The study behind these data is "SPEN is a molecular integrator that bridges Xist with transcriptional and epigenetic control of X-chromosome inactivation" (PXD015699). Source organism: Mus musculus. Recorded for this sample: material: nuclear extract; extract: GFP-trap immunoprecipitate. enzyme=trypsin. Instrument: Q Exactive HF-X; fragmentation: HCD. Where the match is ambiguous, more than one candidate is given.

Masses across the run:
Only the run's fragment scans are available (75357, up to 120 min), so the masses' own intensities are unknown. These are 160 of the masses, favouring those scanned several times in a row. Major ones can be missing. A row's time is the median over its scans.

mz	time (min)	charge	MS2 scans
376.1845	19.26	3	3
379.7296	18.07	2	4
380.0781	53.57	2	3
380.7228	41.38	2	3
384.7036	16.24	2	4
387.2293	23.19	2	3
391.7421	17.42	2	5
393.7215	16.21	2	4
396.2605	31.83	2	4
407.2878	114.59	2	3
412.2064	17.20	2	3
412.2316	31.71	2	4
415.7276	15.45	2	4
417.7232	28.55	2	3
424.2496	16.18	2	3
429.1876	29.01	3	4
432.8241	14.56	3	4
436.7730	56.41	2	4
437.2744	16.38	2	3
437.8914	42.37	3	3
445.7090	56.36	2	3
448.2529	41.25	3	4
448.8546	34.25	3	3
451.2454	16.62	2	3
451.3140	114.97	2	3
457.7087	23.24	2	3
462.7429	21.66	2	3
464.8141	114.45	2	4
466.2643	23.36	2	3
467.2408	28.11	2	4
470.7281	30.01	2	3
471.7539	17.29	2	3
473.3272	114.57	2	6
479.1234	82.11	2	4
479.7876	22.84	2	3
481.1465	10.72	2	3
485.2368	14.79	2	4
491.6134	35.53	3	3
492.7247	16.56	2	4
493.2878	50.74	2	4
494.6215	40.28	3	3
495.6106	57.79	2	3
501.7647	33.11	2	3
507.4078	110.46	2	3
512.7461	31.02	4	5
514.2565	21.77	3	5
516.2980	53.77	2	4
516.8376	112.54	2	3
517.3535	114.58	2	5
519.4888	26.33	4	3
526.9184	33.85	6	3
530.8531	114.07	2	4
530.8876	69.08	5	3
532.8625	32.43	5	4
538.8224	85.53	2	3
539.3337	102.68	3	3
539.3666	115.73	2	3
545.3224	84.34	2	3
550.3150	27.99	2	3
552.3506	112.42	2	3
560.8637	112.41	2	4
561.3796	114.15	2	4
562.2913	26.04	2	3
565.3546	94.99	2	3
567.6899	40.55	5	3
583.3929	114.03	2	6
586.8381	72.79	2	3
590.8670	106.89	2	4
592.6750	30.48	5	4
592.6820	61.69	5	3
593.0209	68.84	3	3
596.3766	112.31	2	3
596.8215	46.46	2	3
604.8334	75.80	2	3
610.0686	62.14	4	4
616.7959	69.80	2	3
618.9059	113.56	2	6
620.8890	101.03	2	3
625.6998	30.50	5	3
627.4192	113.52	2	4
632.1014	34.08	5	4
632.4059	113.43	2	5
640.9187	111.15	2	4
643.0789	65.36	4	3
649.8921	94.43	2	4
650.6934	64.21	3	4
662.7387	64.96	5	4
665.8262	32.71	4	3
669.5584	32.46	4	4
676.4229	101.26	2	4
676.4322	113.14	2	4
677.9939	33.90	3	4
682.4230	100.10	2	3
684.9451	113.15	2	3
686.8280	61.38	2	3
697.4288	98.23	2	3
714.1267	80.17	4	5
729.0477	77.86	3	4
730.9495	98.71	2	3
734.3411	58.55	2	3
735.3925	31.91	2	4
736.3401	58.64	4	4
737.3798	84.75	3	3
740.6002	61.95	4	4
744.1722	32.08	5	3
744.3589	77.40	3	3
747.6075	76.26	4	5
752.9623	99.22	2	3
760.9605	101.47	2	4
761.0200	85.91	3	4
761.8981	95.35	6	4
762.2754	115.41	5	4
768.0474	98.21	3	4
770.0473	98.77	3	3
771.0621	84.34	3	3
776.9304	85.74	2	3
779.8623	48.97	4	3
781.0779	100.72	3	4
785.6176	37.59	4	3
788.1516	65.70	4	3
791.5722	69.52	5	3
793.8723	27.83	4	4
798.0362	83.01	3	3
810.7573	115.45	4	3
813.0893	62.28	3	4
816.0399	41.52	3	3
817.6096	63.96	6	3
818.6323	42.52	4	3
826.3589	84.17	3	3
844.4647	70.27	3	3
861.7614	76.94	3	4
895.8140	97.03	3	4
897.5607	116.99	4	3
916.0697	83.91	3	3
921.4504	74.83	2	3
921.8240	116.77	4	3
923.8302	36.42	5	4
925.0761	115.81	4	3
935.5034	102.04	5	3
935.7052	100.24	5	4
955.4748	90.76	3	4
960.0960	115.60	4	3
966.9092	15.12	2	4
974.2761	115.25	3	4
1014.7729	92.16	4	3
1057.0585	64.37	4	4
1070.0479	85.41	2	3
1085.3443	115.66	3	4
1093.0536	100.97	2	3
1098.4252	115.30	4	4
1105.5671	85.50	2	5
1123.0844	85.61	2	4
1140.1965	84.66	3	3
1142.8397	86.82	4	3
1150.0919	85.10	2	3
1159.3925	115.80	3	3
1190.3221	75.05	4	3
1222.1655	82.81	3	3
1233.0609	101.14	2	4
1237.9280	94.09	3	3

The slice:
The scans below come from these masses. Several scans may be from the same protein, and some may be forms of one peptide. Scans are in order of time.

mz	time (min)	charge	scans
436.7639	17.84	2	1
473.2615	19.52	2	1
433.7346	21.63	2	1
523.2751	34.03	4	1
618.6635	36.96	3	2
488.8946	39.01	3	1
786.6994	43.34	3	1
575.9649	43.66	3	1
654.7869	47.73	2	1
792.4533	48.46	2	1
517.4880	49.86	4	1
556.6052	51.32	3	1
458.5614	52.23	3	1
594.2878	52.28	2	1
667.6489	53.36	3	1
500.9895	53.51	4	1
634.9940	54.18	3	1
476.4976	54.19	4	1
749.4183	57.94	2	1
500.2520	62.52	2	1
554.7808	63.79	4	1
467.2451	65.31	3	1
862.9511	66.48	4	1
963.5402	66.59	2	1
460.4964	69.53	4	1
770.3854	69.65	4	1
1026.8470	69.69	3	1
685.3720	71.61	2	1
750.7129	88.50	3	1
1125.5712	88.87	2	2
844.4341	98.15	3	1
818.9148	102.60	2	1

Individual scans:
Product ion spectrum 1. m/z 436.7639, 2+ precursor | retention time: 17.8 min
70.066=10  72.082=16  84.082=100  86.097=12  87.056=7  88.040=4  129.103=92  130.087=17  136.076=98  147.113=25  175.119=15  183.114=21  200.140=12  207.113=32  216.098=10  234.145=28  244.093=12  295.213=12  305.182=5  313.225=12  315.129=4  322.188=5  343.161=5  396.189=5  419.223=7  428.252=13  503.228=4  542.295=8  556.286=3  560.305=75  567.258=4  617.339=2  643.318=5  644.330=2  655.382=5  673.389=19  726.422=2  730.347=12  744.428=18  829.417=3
ID: KALPGTSAK (confidence 99%)
Source protein: E3 SUMO-protein ligase RanBP2 (Ranbp2, Q9ERU9)
Peak annotations: 70.07 imm. P, 84.08 imm. K-NH3, 86.10 imm. L/I, 129.10 y1-H2O, 130.09 y1-NH3, 147.11 y1, 183.11 b2-NH3, 200.14 b2, 295.21 b3-H2O, 305.18 y3, 313.23 b3, 343.16 internal-PGTS, 428.25 precursor-NH3++, 542.30 y6-H2O, 560.31 y6, 655.38 b7, 673.39 y7, 726.42 b8, 744.43 y8
Probably co-isolated: YANEVSSHGGASK (3+, m/z 436.21): 234.15 y2, 419.22 y5, 556.29 y6, 643.32 y7, 730.35 y8, 829.42 y9

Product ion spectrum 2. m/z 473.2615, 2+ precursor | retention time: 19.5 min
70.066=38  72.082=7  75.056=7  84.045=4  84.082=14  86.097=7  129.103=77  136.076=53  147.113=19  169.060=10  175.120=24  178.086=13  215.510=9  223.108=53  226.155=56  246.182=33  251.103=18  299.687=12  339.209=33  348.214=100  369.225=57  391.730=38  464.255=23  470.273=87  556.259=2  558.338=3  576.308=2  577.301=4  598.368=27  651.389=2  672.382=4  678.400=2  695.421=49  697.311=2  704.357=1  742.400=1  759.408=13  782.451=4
ID: YSPKTPPR (confidence 99%)
Source protein: E3 SUMO-protein ligase RanBP2 (Ranbp2, Q9ERU9)
Peak annotations: 70.07 imm. P, 84.08 imm. K-NH3, 136.08 imm. Y, 175.12 y1, 223.11 a2, 226.16 internal-PK, 251.10 b2, 299.69 y5++, 339.21 y6-H2O++, 348.21 y6++, 369.23 y3, 391.73 y7++, 464.26 precursor-H2O++, 470.27 y4, 577.30 b5, 598.37 y5, 678.40 y6-NH3, 695.42 y6, 782.45 y7

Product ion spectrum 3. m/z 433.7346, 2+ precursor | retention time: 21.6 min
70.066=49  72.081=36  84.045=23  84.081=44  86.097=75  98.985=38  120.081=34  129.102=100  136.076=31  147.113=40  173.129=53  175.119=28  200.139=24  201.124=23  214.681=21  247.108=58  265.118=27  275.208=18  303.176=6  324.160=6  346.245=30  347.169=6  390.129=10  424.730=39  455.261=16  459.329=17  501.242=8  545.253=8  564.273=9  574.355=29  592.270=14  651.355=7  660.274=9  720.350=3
ID: EYDLAKK (confidence 99%)
Source protein: E3 SUMO-protein ligase RanBP2 (Ranbp2, Q9ERU9)
Peak annotations: 84.05 imm. E-H2O, 84.08 imm. K-NH3, 86.10 imm. L/I, 129.10 y1-H2O, 136.08 imm. Y, 147.11 y1, 265.12 a2, 275.21 y2, 346.25 y3, 390.13 b3-H2O, 424.73 precursor-H2O++, 459.33 y4, 574.36 y5, 720.35 b6

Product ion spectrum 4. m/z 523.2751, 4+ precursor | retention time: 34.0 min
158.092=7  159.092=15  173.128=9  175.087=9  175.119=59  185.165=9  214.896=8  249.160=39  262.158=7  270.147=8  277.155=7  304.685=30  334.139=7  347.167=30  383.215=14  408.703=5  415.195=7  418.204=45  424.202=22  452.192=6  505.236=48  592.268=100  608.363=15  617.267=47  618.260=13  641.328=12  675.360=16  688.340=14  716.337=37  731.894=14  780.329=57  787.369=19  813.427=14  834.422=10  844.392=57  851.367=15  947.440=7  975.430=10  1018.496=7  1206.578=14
ID: YISTYINVQERDPKAHR (confidence 90%)
Source protein: E3 SUMO-protein ligase RanBP2 (Ranbp2, Q9ERU9)
Peak annotations: 158.09 y1-NH3, 175.12 y1, 249.16 a2, 277.16 b2, 304.69 y5++, 383.22 y3, 608.36 y5, 675.36 y11++, 731.89 y12++, 813.43 y13++

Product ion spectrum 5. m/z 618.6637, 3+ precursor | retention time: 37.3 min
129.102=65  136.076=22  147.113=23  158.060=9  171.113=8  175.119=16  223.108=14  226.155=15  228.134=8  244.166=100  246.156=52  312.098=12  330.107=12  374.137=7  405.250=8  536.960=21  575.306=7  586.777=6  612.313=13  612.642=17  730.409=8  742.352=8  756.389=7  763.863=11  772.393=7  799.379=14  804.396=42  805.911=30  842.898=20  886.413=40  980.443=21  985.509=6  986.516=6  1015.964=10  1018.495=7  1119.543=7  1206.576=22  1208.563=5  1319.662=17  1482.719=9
ID: KYISTYINVQERDPK (confidence 90%)
Source protein: E3 SUMO-protein ligase RanBP2 (Ranbp2, Q9ERU9)
Peak annotations: 129.10 y1-H2O, 136.08 imm. Y, 147.11 y1, 226.16 y2-H2O, 244.17 y2, 405.25 b3, 756.39 b6, 772.39 y6, 805.91 b13++, 985.51 y8, 986.52 y8 M+1

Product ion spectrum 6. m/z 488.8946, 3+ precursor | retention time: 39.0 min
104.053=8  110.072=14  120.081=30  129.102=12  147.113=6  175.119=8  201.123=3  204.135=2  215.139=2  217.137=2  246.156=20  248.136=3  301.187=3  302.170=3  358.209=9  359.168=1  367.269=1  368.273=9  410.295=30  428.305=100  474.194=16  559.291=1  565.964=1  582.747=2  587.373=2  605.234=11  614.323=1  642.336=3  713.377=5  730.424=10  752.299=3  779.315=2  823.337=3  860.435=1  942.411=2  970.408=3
ID: RSDDMFAFHGPGK (confidence 99%)
Source protein: E3 SUMO-protein ligase RanBP2 (Ranbp2, Q9ERU9)
Peak annotations: 104.05 imm. M, 110.07 imm. H, 120.08 imm. F, 129.10 y1-H2O, 147.11 y1, 204.14 y2, 248.14 y5++, 301.19 y3, 358.21 y4, 359.17 b3, 474.19 b4, 582.75 b10++, 605.23 b5, 642.34 y6, 713.38 y7, 752.30 b6, 823.34 b7, 860.44 y8, 942.41 a8, 970.41 b8

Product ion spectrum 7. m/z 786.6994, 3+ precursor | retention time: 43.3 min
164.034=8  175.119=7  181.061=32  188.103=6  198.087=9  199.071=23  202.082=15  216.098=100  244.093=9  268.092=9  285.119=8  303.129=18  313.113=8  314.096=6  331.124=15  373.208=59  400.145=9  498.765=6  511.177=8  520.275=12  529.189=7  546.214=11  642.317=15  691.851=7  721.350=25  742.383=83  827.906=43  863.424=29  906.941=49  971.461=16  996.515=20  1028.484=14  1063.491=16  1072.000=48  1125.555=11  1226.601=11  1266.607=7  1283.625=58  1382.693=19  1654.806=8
ID: SQSNESAGSQVGTEFKSNFPEK (confidence 99%)
Source protein: E3 SUMO-protein ligase RanBP2 (Ranbp2, Q9ERU9)
Peak annotations: 188.10 a2, 198.09 b2-H2O, 199.07 b2-NH3, 202.08 internal-SN, 216.10 b2, 244.09 internal-NE, 285.12 b3-H2O, 303.13 b3, 313.11 internal-SNE-H2O, 331.12 internal-SNE, 373.21 y3, 400.15 b4-NH3, 498.77 y8++, 520.28 y4, 529.19 b5-NH3, 546.21 b5, 642.32 y11++, 691.85 y12++, 721.35 y6, 827.91 y15++, 863.42 y16++, 906.94 y17++, 971.46 y18++, 996.52 y8, 1028.48 y19++, 1063.49 y20-NH3++, 1072.00 y20++, 1125.56 y9, 1226.60 y10, 1266.61 y11-NH3, 1283.63 y11, 1382.69 y12, 1654.81 y15

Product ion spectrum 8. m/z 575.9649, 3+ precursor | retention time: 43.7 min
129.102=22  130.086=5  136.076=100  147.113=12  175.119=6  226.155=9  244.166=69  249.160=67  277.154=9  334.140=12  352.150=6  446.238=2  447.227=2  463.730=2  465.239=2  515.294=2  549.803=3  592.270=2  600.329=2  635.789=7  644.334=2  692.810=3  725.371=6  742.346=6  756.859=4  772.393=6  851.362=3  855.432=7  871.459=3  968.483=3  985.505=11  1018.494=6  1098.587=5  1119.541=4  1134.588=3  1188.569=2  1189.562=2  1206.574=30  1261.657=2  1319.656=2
Relative to scan 5, the neutral mass is about 128.10 Da lighter. Shared peaks include that scan's y1, y2, y6 and y8. Shifted by that mass: that scan's b3 to 277.15 (b2 here).
ID: YISTYINVQERDPK (confidence 99%)
Source protein: E3 SUMO-protein ligase RanBP2 (Ranbp2, Q9ERU9)
Peak annotations: 129.10 y1-H2O, 130.09 y1-NH3, 136.08 imm. Y, 147.11 y1, 226.16 y2-H2O, 244.17 y2, 249.16 a2, 277.15 b2, 334.14 internal-STY-H2O, 352.15 internal-STY, 447.23 b4-H2O, 465.24 b4, 515.29 y4, 549.80 y9++, 644.33 y5, 725.37 y12++, 772.39 y6, 855.43 b7, 871.46 y7, 968.48 y8-NH3, 985.51 y8, 1098.59 y9, 1261.66 y10

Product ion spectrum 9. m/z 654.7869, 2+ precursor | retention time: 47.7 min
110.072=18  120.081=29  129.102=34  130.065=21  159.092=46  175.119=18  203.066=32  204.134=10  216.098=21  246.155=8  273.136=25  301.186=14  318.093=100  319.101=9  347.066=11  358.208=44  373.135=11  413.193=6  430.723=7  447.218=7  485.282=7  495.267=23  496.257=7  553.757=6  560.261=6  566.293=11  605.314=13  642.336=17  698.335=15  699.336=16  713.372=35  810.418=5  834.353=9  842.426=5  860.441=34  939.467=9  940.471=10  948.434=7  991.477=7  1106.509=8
Compared with scan 6, the neutral mass is about 156.10 Da lighter. Shared peaks include that scan's y2, y3, y4, y6, y7 and y8. Moved by the same mass: that scan's b3 to 203.07 (b2 here), b4 to 318.09 (b3 here).
ID: SDDMFAFHGPGK (confidence 99%)
Source protein: E3 SUMO-protein ligase RanBP2 (Ranbp2, Q9ERU9)
Peak annotations: 110.07 imm. H, 120.08 imm. F, 129.10 y1-H2O, 203.07 b2, 204.13 y2, 301.19 y3, 318.09 b3, 358.21 y4, 413.19 internal-AFHG, 430.72 y8++, 495.27 y5, 553.76 y10++, 642.34 y6, 713.37 y7, 860.44 y8, 991.48 y9, 1106.51 y10

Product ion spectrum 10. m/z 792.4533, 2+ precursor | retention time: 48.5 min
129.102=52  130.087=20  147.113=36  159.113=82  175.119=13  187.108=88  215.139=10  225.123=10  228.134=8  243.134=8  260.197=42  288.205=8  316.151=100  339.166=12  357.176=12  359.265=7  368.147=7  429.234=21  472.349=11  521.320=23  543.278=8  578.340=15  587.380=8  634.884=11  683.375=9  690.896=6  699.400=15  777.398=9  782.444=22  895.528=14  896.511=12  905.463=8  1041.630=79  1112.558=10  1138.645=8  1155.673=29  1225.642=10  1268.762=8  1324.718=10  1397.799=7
ID: SVELNPTQKDLVLK (confidence 99%)
Source protein: E3 SUMO-protein ligase RanBP2 (Ranbp2, Q9ERU9)
Peak annotations: 129.10 y1-H2O, 130.09 y1-NH3, 147.11 y1, 159.11 a2, 187.11 b2, 215.14 internal-EL-CO, 225.12 internal-EL-H2O, 228.13 internal-LN, 243.13 internal-EL, 260.20 y2, 316.15 b3, 339.17 internal-ELN-H2O, 357.18 internal-ELN, 359.27 y3, 429.23 b4, 472.35 y4, 521.32 y9++, 543.28 b5, 578.34 y10++, 587.38 y5, 634.88 y11++, 683.38 internal-PTQKDL, 690.90 y12-NH3++, 699.40 y12++, 1041.63 y9, 1112.56 b10, 1138.65 y10-NH3, 1155.67 y10, 1225.64 b11, 1268.76 y11, 1324.72 b12, 1397.80 y12

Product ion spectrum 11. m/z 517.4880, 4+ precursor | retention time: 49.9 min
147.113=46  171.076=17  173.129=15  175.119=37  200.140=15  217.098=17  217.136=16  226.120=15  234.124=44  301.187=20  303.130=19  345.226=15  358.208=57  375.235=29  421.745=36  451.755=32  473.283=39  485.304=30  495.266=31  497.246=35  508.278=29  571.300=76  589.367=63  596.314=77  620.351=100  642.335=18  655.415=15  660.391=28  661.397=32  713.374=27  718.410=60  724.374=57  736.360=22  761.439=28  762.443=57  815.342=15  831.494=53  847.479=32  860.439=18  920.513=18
Compared with scan 6, the neutral mass is about 602.26 Da heavier. The peaks in common include that scan's y1, y3, y4, y6, y7 and y8.
ID: NFGFHRSDDMFAFHGPGK (confidence 90%)
Source protein: E3 SUMO-protein ligase RanBP2 (Ranbp2, Q9ERU9)
Peak annotations: 147.11 y1, 234.12 a2, 301.19 y3, 358.21 y4, 495.27 y5, 642.34 y6, 713.37 y7, 860.44 y8

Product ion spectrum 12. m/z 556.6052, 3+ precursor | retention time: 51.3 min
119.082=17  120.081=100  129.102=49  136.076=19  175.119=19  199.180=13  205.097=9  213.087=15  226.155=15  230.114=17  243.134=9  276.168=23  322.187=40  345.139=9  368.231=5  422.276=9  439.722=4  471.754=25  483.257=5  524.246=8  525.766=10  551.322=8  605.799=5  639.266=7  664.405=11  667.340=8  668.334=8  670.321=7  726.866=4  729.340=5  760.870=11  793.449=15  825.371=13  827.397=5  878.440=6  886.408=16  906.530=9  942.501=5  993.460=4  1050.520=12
ID: FGQGDLPKSVDSDFR (confidence 99%)
Source protein: E3 SUMO-protein ligase RanBP2 (Ranbp2, Q9ERU9)
Peak annotations: 120.08 imm. F, 175.12 y1, 205.10 b2, 226.16 internal-PK, 322.19 y2, 524.25 y4, 525.77 y9++, 668.33 y12++, 760.87 y14++, 825.37 y7, 1050.52 y9
Probably co-isolated: TQDPAKAPNSPDVLEIEFKK (4+, m/z 557.55): 230.11 b2, 345.14 b3, 422.28 y3, 551.32 y4, 664.41 y5, 793.45 y6, 906.53 y7

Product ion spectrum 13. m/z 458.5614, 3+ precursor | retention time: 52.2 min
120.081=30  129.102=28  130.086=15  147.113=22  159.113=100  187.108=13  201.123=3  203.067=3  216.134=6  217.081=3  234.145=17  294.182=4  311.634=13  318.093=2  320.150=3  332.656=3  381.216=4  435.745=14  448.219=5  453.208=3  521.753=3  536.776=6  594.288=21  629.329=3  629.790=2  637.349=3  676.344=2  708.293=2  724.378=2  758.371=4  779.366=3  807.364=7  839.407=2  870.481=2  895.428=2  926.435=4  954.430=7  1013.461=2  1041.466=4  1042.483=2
ID: SVDSDFRSVFSK (confidence 99%)
Source protein: E3 SUMO-protein ligase RanBP2 (Ranbp2, Q9ERU9)
Peak annotations: 120.08 imm. F, 129.10 y1-H2O, 130.09 y1-NH3, 147.11 y1, 159.11 a2, 187.11 b2, 203.07 internal-DS, 216.13 y2-H2O, 234.15 y2, 318.09 internal-DSD, 381.22 y3, 435.75 y7++, 536.78 y9++, 594.29 y10++, 779.37 a7, 807.36 b7, 870.48 y7

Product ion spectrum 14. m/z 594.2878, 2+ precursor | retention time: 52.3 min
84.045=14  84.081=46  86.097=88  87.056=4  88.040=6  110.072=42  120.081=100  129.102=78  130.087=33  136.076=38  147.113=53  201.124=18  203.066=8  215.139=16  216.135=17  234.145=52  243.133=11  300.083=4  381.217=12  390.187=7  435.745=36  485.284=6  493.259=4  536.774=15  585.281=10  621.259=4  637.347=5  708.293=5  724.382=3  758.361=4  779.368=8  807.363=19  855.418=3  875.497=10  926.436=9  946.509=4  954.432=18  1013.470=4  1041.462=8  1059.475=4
Against scan 13, this peptide measures about 186.10 Da lighter. Recurring here: that scan's y1, y2, y3, y7++ and y9++. Shifted by that mass: scan 13's b7 to 621.26 (b5 here).
ID: DSDFRSVFSK (confidence 99%)
Source protein: E3 SUMO-protein ligase RanBP2 (Ranbp2, Q9ERU9)
Peak annotations: 84.08 imm. K-NH3, 88.04 a1, 120.08 imm. F, 129.10 y1-H2O, 130.09 y1-NH3, 147.11 y1, 203.07 b2, 216.14 y2-H2O, 234.15 y2, 300.08 b3-H2O, 381.22 y3, 435.75 y7++, 493.26 y8++, 536.77 y9++, 585.28 precursor-H2O++, 621.26 b5, 708.29 b6, 779.37 a7, 807.36 b7, 926.44 a8, 954.43 b8, 1013.47 a9, 1041.46 b9

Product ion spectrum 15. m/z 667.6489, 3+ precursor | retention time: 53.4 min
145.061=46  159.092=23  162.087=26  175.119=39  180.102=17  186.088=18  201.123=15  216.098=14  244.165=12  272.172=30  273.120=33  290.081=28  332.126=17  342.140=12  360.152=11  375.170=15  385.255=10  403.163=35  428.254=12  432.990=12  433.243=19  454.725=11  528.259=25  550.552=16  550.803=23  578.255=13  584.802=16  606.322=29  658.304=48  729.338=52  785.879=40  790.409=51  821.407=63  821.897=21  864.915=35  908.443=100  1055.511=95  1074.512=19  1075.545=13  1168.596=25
ID: SGQSALCDALFSSQSSKER (confidence 99%)
Source protein: E3 SUMO-protein ligase RanBP2 (Ranbp2, Q9ERU9)
Peak annotations: 145.06 b2, 175.12 y1, 186.09 internal-GQ, 216.10 internal-QS, 273.12 b3, 290.08 internal-CDA, 332.13 internal-LCD, 342.14 b4-H2O, 360.15 b4, 375.17 internal-SALC, 403.16 internal-ALCD, 454.73 y8++, 528.26 y9++, 584.80 y10++, 606.32 y5, 729.34 y13++, 785.88 y14++, 821.41 y7, 864.92 y16++, 908.44 y8, 1055.51 y9, 1168.60 y10

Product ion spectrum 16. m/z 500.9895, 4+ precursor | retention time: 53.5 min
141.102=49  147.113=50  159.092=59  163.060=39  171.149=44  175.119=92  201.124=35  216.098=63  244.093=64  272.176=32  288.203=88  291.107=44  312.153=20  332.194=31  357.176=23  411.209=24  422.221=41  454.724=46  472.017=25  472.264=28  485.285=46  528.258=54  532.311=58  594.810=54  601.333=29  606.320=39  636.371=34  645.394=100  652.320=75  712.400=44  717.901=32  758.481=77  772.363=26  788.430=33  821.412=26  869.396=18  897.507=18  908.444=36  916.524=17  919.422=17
The same neutral mass as scan 15, at another charge and at about the same time. Shared peaks include that scan's y1, y5, y7, y8, y8++ and y9++.
ID: SGQSALCDALFSSQSSKER (confidence 90%)
Source protein: E3 SUMO-protein ligase RanBP2 (Ranbp2, Q9ERU9)
Peak annotations: 175.12 y1, 411.21 y7++, 454.72 y8++, 528.26 y9++, 606.32 y5, 821.41 y7, 908.44 y8

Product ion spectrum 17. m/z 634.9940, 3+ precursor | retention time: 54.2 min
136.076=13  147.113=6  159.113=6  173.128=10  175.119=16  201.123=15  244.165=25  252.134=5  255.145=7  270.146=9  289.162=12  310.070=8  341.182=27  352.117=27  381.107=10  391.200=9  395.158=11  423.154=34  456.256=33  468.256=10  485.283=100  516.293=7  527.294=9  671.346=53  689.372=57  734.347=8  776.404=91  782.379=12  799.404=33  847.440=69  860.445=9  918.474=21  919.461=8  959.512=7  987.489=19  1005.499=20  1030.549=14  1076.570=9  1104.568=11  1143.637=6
ID: ADVERYIASVQGSAPSPR (confidence 99%)
Source protein: E3 SUMO-protein ligase RanBP2 (Ranbp2, Q9ERU9)
Peak annotations: 136.08 imm. Y, 175.12 y1, 255.15 y2-NH3, 391.20 y8-H2O++, 456.26 y4, 527.29 y5, 671.35 y7, 734.35 b6, 782.38 y8-NH3, 799.40 y8, 918.47 b8, 987.49 b9-H2O, 1005.50 b9, 1076.57 a10, 1104.57 b10

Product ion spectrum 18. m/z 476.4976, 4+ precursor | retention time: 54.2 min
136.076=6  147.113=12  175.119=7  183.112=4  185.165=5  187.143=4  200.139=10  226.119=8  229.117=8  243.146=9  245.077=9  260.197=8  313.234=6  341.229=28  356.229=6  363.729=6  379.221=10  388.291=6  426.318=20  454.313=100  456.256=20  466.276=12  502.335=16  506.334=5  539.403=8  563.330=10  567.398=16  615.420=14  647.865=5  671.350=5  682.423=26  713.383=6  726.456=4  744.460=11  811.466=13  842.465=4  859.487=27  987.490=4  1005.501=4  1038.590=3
Same neutral mass as scan 17, at another charge and at about the same time. Shared peaks include scan 17's b9, y1, y4 and y7.
ID: ADVERYIASVQGSAPSPR (confidence 60%)
Source protein: E3 SUMO-protein ligase RanBP2 (Ranbp2, Q9ERU9), if the peptide is right
Peak annotations: 136.08 imm. Y, 175.12 y1, 456.26 y4, 671.35 y7, 987.49 b9-H2O, 1005.50 b9
Probably co-isolated: RALLIDELNKLK (3+, m/z 475.96): 147.11 y1, 260.20 y2, 341.23 b3, 388.29 y3, 454.31 b4, 502.34 y4, 567.40 b5, 615.42 y5, 682.42 b6, 744.46 y6, 811.47 b7, 859.49 y7, 1038.59 b9

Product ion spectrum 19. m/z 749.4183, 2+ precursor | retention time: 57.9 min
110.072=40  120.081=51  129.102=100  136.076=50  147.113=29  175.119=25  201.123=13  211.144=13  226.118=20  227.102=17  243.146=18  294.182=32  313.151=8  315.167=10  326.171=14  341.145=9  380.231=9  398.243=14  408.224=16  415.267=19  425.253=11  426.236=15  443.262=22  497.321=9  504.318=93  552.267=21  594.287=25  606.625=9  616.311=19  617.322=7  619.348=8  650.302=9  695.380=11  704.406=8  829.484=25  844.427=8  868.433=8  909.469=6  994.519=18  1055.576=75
ID: KNSIPEPIDPLFK (confidence 99%)
Source protein: E3 SUMO-protein ligase RanBP2 (Ranbp2, Q9ERU9)
Peak annotations: 120.08 imm. F, 129.10 y1-H2O, 147.11 y1, 201.12 internal-SI, 211.14 internal-IP, 226.12 b2-NH3, 227.10 internal-PE, 243.15 b2, 294.18 y2, 313.15 b3-NH3, 315.17 internal-NSI, 326.17 internal-PID, 415.27 a4, 425.25 b4-H2O, 426.24 b4-NH3, 443.26 b4, 504.32 y4, 552.27 internal-PEPID, 619.35 y5, 829.48 y7, 994.52 b9, 1055.58 y9

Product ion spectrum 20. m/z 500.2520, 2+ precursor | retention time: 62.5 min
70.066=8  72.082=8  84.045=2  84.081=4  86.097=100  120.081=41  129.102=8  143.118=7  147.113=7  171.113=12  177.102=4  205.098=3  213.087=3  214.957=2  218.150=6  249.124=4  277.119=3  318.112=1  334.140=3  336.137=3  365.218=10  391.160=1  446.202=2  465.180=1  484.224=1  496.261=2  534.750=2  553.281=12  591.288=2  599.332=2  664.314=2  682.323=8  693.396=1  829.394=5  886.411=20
ID: IGFEGMFAK (confidence 99%)
Source protein: E3 SUMO-protein ligase RanBP2 (Ranbp2, Q9ERU9)
Peak annotations: 84.05 imm. E-H2O, 84.08 imm. K-NH3, 86.10 imm. L/I, 120.08 imm. F, 129.10 y1-H2O, 143.12 a2, 147.11 y1, 171.11 b2, 177.10 internal-GF-CO, 205.10 internal-GF, 218.15 y2, 249.12 internal-FE-CO, 277.12 internal-FE, 318.11 internal-EGM, 334.14 internal-GFE, 336.14 internal-GMF, 365.22 y3, 391.16 internal-GFEG, 465.18 internal-FEGM, 496.26 y4, 553.28 y5, 664.31 y6-H2O, 682.32 y6, 829.39 y7, 886.41 y8

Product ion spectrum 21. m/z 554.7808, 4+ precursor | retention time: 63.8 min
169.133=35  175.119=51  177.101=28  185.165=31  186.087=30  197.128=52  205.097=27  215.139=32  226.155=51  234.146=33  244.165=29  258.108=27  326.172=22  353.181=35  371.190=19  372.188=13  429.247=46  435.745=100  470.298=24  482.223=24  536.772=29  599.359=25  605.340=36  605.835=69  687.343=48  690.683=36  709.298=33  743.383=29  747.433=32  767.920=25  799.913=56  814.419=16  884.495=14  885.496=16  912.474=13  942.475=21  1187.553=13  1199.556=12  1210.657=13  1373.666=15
Compared with scan 12, the neutral mass is about 548.30 Da heavier. Shared peaks include that scan's b2. Moved by the same mass, divided by the ion's charge: that scan's y7 to 1373.67 (y12 here), y9++ to 799.91 (y14++ here), y12++ to 942.48 (y17++ here).
ID: FGQGDLPKSVDSDFRSVFSK (confidence 90%)
Source protein: E3 SUMO-protein ligase RanBP2 (Ranbp2, Q9ERU9)
Peak annotations: 177.10 a2, 205.10 b2, 234.15 y2, 326.17 internal-DLP, 435.75 y7++, 536.77 y9++, 687.34 y12++, 690.68 b19+++, 799.91 y14++, 912.47 b9-H2O, 942.48 y17++, 1187.55 y10, 1373.67 y12

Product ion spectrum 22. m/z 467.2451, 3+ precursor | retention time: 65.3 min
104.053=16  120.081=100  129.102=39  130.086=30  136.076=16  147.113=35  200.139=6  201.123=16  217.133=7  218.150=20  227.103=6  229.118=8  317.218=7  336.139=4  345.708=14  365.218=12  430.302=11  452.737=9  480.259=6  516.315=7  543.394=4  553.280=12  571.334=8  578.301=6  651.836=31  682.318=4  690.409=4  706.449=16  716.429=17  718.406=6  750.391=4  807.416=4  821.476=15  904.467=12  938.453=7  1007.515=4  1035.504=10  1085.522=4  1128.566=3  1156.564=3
Relative to scan 20, the neutral mass is about 400.22 Da heavier. Shared peaks include scan 20's y1, y2, y3, y5 and y6. Moved by the same mass: scan 20's b2 to 571.33 (b5 here).
ID: PFRIGFEGMFAK (confidence 99%)
Source protein: E3 SUMO-protein ligase RanBP2 (Ranbp2, Q9ERU9)
Peak annotations: 104.05 imm. M, 120.08 imm. F, 129.10 y1-H2O, 130.09 y1-NH3, 147.11 y1, 200.14 y2-H2O, 201.12 y2-NH3, 217.13 a2, 218.15 y2, 336.14 internal-GMF, 365.22 y3, 452.74 b8++, 553.28 y5, 571.33 b5, 578.30 y10++, 651.84 y11++, 682.32 y6, 690.41 a6, 718.41 b6, 904.47 b8, 1007.52 a9, 1035.50 b9

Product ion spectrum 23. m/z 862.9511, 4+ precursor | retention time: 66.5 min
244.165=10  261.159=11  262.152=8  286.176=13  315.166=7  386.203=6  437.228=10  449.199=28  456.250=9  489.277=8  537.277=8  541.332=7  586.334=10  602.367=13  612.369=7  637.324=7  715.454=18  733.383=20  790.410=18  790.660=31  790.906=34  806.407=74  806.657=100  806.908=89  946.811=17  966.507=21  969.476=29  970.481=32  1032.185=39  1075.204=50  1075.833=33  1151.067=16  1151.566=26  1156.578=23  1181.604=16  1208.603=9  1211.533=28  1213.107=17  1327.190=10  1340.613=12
ID: LIKGEAGQNLLETMAHDRLSQSGHM(ox)LLNLSR (confidence 55%); else LIKGEAGQNLLETM(ox)AHDRLSQSGHMLLNLSR (confidence 35%)
Source protein: E3 SUMO-protein ligase RanBP2 (Ranbp2, Q9ERU9)
Peak annotations (top candidate): 262.15 y2, 456.25 b9++, 489.28 y4, 541.33 b5, 602.37 y5, 612.37 b6, 715.45 y6, 806.41 y29++++, 806.66 y29++++ M+1, 806.91 y29++++ M+2, 1032.19 y28+++, 1156.58 y20++, 1213.11 y21++

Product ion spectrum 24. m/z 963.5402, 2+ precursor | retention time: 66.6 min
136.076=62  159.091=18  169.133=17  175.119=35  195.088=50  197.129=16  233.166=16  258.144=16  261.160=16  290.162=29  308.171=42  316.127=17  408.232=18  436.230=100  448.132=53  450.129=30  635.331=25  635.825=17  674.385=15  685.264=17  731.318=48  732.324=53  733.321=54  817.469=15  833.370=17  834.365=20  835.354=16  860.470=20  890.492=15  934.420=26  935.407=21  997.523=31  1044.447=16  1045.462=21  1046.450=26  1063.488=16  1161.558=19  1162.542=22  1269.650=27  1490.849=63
ID: HGLQPALLVHWAQSLQK (confidence 90%)
Source protein: E3 SUMO-protein ligase RanBP2 (Ranbp2, Q9ERU9)
Peak annotations: 159.09 imm. W, 195.09 b2, 258.14 y2-NH3, 290.16 b3-H2O, 308.17 b3, 436.23 b4, 674.39 y6, 860.47 y7, 890.49 b16++, 997.52 y8, 1490.85 y13

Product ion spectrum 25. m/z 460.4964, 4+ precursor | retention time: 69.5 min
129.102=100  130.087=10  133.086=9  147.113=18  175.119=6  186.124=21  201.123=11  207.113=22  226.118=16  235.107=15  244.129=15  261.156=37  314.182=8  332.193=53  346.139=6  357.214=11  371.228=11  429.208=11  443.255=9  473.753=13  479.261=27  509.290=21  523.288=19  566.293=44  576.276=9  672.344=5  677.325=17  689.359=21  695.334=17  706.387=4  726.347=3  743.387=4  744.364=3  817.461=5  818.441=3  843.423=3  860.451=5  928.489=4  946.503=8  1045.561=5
ID: GKQDFLKEVVESFANK (confidence 99%)
Source protein: E3 SUMO-protein ligase RanBP2 (Ranbp2, Q9ERU9)
Peak annotations: 129.10 y1-H2O, 130.09 y1-NH3, 147.11 y1, 186.12 b2, 207.11 internal-SF-CO, 235.11 internal-SF, 244.13 y2-NH3, 261.16 y2, 314.18 b3, 332.19 y3, 357.21 internal-KEV, 371.23 internal-LKE, 429.21 b4, 473.75 b8++, 479.26 y4, 523.29 b9++, 566.29 y5, 576.28 b5, 677.33 y6-H2O, 689.36 b6, 695.33 y6, 817.46 b7, 928.49 b8-H2O, 946.50 b8, 1045.56 b9

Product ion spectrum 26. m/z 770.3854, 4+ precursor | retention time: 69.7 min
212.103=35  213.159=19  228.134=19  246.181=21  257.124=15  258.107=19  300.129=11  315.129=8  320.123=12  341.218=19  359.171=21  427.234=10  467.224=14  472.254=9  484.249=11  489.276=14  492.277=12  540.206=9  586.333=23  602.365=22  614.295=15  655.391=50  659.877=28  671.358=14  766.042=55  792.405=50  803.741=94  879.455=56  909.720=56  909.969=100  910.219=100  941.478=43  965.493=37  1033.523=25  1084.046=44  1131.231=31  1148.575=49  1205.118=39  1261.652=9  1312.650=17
ID: GEAGQNLLETMAHDRLSQSGHMLLNLSR (confidence 90%)
Source protein: E3 SUMO-protein ligase RanBP2 (Ranbp2, Q9ERU9)
Peak annotations: 257.12 internal-AGQ, 258.11 b3, 300.13 internal-GQN, 315.13 b4, 341.22 internal-NLL, 472.25 y4-NH3, 489.28 y4, 492.28 y8++, 540.21 b6-NH3, 602.37 y5, 766.04 y20+++, 803.74 y21+++, 879.46 y23+++, 1033.52 y18++, 1084.05 y19++, 1148.58 y20++, 1205.12 y21++, 1261.65 y22++

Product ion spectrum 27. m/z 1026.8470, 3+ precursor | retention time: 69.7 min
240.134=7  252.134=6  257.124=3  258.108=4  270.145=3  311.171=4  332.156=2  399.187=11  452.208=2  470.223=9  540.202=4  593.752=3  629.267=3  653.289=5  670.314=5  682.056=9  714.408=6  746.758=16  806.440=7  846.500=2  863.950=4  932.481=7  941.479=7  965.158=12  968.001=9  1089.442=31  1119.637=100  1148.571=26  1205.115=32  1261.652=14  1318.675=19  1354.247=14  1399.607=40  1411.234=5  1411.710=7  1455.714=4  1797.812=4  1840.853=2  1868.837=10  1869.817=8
Same neutral mass as scan 26, in a different charge state and at about the same time. Shared peaks include scan 26's b3, y20++, y21++ and y22++.
ID: GEAGQNLLETMAHDRLSQSGHMLLNLSR (confidence 90%)
Source protein: E3 SUMO-protein ligase RanBP2 (Ranbp2, Q9ERU9)
Peak annotations: 257.12 internal-AGQ, 258.11 b3, 540.20 b6-NH3, 653.29 b7-NH3, 670.31 b7, 806.44 y14++, 863.95 y15++, 932.48 y16++, 968.00 y17++, 1148.57 y20++, 1205.12 y21++, 1261.65 y22++, 1318.68 y23++, 1411.23 y25++

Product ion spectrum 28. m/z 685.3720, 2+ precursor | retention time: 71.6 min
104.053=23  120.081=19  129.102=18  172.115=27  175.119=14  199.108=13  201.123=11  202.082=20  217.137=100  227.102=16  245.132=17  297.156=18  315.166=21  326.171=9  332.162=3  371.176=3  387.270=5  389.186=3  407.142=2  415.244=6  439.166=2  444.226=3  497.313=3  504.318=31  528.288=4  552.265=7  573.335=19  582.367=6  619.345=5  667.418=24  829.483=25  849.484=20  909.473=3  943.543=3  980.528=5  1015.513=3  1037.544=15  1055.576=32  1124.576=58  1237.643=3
Relative to scan 19, the neutral mass is about 128.09 Da lighter. Shared peaks include that scan's y4, y5, y7 and y9. Moved by the same mass: that scan's b4 to 315.17 (b3 here).
ID: NSIPEPIDPLFK (confidence 90%)
Source protein: E3 SUMO-protein ligase RanBP2 (Ranbp2, Q9ERU9)
Peak annotations: 120.08 imm. F, 129.10 y1-H2O, 202.08 b2, 297.16 b3-H2O, 315.17 b3, 326.17 internal-PID, 415.24 y7++, 504.32 y4, 528.29 y9++, 552.27 internal-PEPID, 619.35 y5, 829.48 y7, 1055.58 y9

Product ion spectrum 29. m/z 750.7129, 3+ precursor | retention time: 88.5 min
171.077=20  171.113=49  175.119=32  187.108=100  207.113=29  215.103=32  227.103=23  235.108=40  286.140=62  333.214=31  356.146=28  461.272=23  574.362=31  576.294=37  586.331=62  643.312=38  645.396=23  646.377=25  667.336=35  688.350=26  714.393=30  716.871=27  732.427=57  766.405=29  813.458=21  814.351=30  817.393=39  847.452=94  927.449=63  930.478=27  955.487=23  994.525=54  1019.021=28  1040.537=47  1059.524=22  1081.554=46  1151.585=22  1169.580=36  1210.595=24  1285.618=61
ID: DVQEGRELLESFDSALQSVK (confidence 99%)
Source protein: E3 SUMO-protein ligase RanBP2 (Ranbp2, Q9ERU9)
Peak annotations: 187.11 a2, 207.11 internal-SF-CO, 215.10 b2, 235.11 internal-SF, 333.21 y3, 461.27 y4, 574.36 y5, 576.29 b10-H2O++, 645.40 y6, 732.43 y7, 847.45 y8, 927.45 b8, 994.53 y9, 1040.54 b9, 1081.55 y10, 1169.58 b10, 1210.60 y11
Probably co-isolated: GLDFPAIQHVINYDMPEEIENYVHR (4+, m/z 750.61): 171.11 b2, 175.12 y1, 286.14 b3, 688.35 y5, 817.39 y6, 930.48 y7, 1059.52 y8, 1285.62 y10

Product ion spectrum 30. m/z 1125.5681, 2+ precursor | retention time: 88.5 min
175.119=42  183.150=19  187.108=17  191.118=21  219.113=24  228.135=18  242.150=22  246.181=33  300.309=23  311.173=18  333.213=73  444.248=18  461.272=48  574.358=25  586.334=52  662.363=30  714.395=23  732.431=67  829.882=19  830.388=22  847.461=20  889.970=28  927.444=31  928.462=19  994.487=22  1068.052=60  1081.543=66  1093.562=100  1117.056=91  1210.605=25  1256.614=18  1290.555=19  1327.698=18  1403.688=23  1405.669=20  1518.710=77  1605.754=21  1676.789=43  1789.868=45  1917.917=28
Same neutral mass as scan 29, in a different charge state and at about the same time. Recurring here: scan 29's b8, y3, y4, y5, y7, y8, y10 and y11.
ID: DVQEGRELLESFDSALQSVK (confidence 99%)
Source protein: E3 SUMO-protein ligase RanBP2 (Ranbp2, Q9ERU9)
Peak annotations: 187.11 a2, 228.14 internal-VQ, 242.15 internal-LQ, 246.18 y2, 333.21 y3, 444.25 y4-NH3, 461.27 y4, 574.36 y5, 732.43 y7, 829.88 b15-H2O++, 830.39 b15-NH3++, 847.46 y8, 889.97 y16++, 927.44 b8, 1068.05 y19++, 1081.54 y10, 1117.06 precursor-NH3++, 1210.61 y11, 1256.61 b11, 1403.69 b12, 1518.71 b13, 1605.75 b14, 1676.79 b15, 1789.87 b16, 1917.92 b17

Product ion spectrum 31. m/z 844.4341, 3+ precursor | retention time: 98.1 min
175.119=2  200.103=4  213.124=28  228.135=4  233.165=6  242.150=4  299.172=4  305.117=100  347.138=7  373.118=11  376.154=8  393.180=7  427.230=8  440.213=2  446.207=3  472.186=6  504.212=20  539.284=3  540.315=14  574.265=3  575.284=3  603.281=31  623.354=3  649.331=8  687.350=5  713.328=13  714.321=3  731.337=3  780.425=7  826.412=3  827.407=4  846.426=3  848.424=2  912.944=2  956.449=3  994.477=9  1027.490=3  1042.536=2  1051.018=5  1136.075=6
ID: FLGLLYEVEENIDKAVECYKR (confidence 90%)
Source protein: E3 SUMO-protein ligase RanBP2 (Ranbp2, Q9ERU9)
Peak annotations: 175.12 y1, 233.17 a2, 848.42 y14++, 912.94 y15++, 994.48 y16++, 1051.02 y17++, 1136.08 y19++

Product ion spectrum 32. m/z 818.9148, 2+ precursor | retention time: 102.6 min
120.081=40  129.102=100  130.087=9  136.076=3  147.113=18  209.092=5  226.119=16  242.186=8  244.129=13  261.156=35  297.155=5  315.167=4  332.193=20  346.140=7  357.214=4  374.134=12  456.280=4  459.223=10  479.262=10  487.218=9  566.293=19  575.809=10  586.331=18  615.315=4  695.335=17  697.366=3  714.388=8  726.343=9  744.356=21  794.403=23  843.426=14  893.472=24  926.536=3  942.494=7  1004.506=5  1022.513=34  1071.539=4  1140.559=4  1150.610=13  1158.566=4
Compared with scan 25, the neutral mass is about 202.14 Da lighter. Recurring here: that scan's y1, y2, y3, y4, y5 and y6. Moved by the same mass: scan 25's b5 to 374.13 (b3 here), b6 to 487.22 (b4 here), b7 to 615.32 (b5 here), b8 to 744.36 (b6 here), b9 to 843.43 (b7 here).
ID: (pyro)-QDFLKEVVESFANK (confidence 99%)
Source protein: E3 SUMO-protein ligase RanBP2 (Ranbp2, Q9ERU9)
Peak annotations: 120.08 imm. F, 129.10 y1-H2O, 130.09 y1-NH3, 147.11 y1, 242.19 internal-LK, 244.13 y2-NH3, 261.16 y2, 315.17 y3-NH3, 332.19 y3, 346.14 a3, 357.21 internal-KEV, 374.13 b3, 456.28 internal-KEVV, 459.22 a4, 479.26 y4, 487.22 b4, 566.29 y5, 575.81 y10++, 615.32 b5, 695.34 y6, 697.37 y12-NH3++, 726.34 b6-H2O, 744.36 b6, 794.40 y7, 843.43 b7, 893.47 y8, 942.49 b8, 1004.51 y9-H2O, 1022.51 y9, 1071.54 b9, 1140.56 b10-H2O, 1150.61 y10, 1158.57 b10

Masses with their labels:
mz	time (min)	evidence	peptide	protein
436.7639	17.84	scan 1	KALPGTSAK	Ranbp2
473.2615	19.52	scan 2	YSPKTPPR	Ranbp2
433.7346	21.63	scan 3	EYDLAKK	Ranbp2
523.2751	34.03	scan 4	YISTYINVQERDPKAHR	Ranbp2
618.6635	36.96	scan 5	KYISTYINVQERDPK	Ranbp2
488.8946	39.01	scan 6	RSDDMFAFHGPGK	Ranbp2
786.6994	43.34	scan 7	SQSNESAGSQVGTEFKSNFPEK	Ranbp2
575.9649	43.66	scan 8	YISTYINVQERDPK	Ranbp2
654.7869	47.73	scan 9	SDDMFAFHGPGK	Ranbp2
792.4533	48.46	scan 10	SVELNPTQKDLVLK	Ranbp2
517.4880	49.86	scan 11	NFGFHRSDDMFAFHGPGK	Ranbp2
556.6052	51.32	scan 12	FGQGDLPKSVDSDFR	Ranbp2
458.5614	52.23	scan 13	SVDSDFRSVFSK	Ranbp2
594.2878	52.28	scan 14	DSDFRSVFSK	Ranbp2
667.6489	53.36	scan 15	SGQSALCDALFSSQSSKER	Ranbp2
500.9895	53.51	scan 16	SGQSALCDALFSSQSSKER	Ranbp2
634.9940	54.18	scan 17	ADVERYIASVQGSAPSPR	Ranbp2
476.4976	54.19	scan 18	ADVERYIASVQGSAPSPR (uncertain)	Ranbp2, if the peptide is right
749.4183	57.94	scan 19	KNSIPEPIDPLFK	Ranbp2
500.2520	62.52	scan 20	IGFEGMFAK	Ranbp2
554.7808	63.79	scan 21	FGQGDLPKSVDSDFRSVFSK	Ranbp2
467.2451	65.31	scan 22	PFRIGFEGMFAK	Ranbp2
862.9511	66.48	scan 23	LIKGEAGQNLLETMAHDRLSQSGHM(ox)LLNLSR (site uncertain)	Ranbp2
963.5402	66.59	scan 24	HGLQPALLVHWAQSLQK	Ranbp2
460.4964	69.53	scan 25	GKQDFLKEVVESFANK	Ranbp2
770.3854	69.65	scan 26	GEAGQNLLETMAHDRLSQSGHMLLNLSR	Ranbp2
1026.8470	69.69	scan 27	GEAGQNLLETMAHDRLSQSGHMLLNLSR	Ranbp2
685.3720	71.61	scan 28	NSIPEPIDPLFK	Ranbp2
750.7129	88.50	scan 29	DVQEGRELLESFDSALQSVK	Ranbp2
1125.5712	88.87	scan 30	DVQEGRELLESFDSALQSVK	Ranbp2
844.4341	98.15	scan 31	FLGLLYEVEENIDKAVECYKR	Ranbp2
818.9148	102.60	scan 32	(pyro)-QDFLKEVVESFANK	Ranbp2

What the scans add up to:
- Scans 1, 2, 3, 4, 5, 6, 7, 8, 9, 10, 11, 12, 13, 14, 15, 16, 17, 19, 20, 21, 22, 23, 24, 25, 26, 27, 28, 29, 30, 31 and 32: 28 peptides of E3 SUMO-protein ligase RanBP2 (Ranbp2, Q9ERU9). These scans cover residues 6-23, 41-99, 251-270, 333-398, 542-550, 568-584, 619-631, 795-802, 1116-1133, 1449-1468, 1546-1557 and 1662-1683 of its 3053 residues. Scan 18 may belong here too.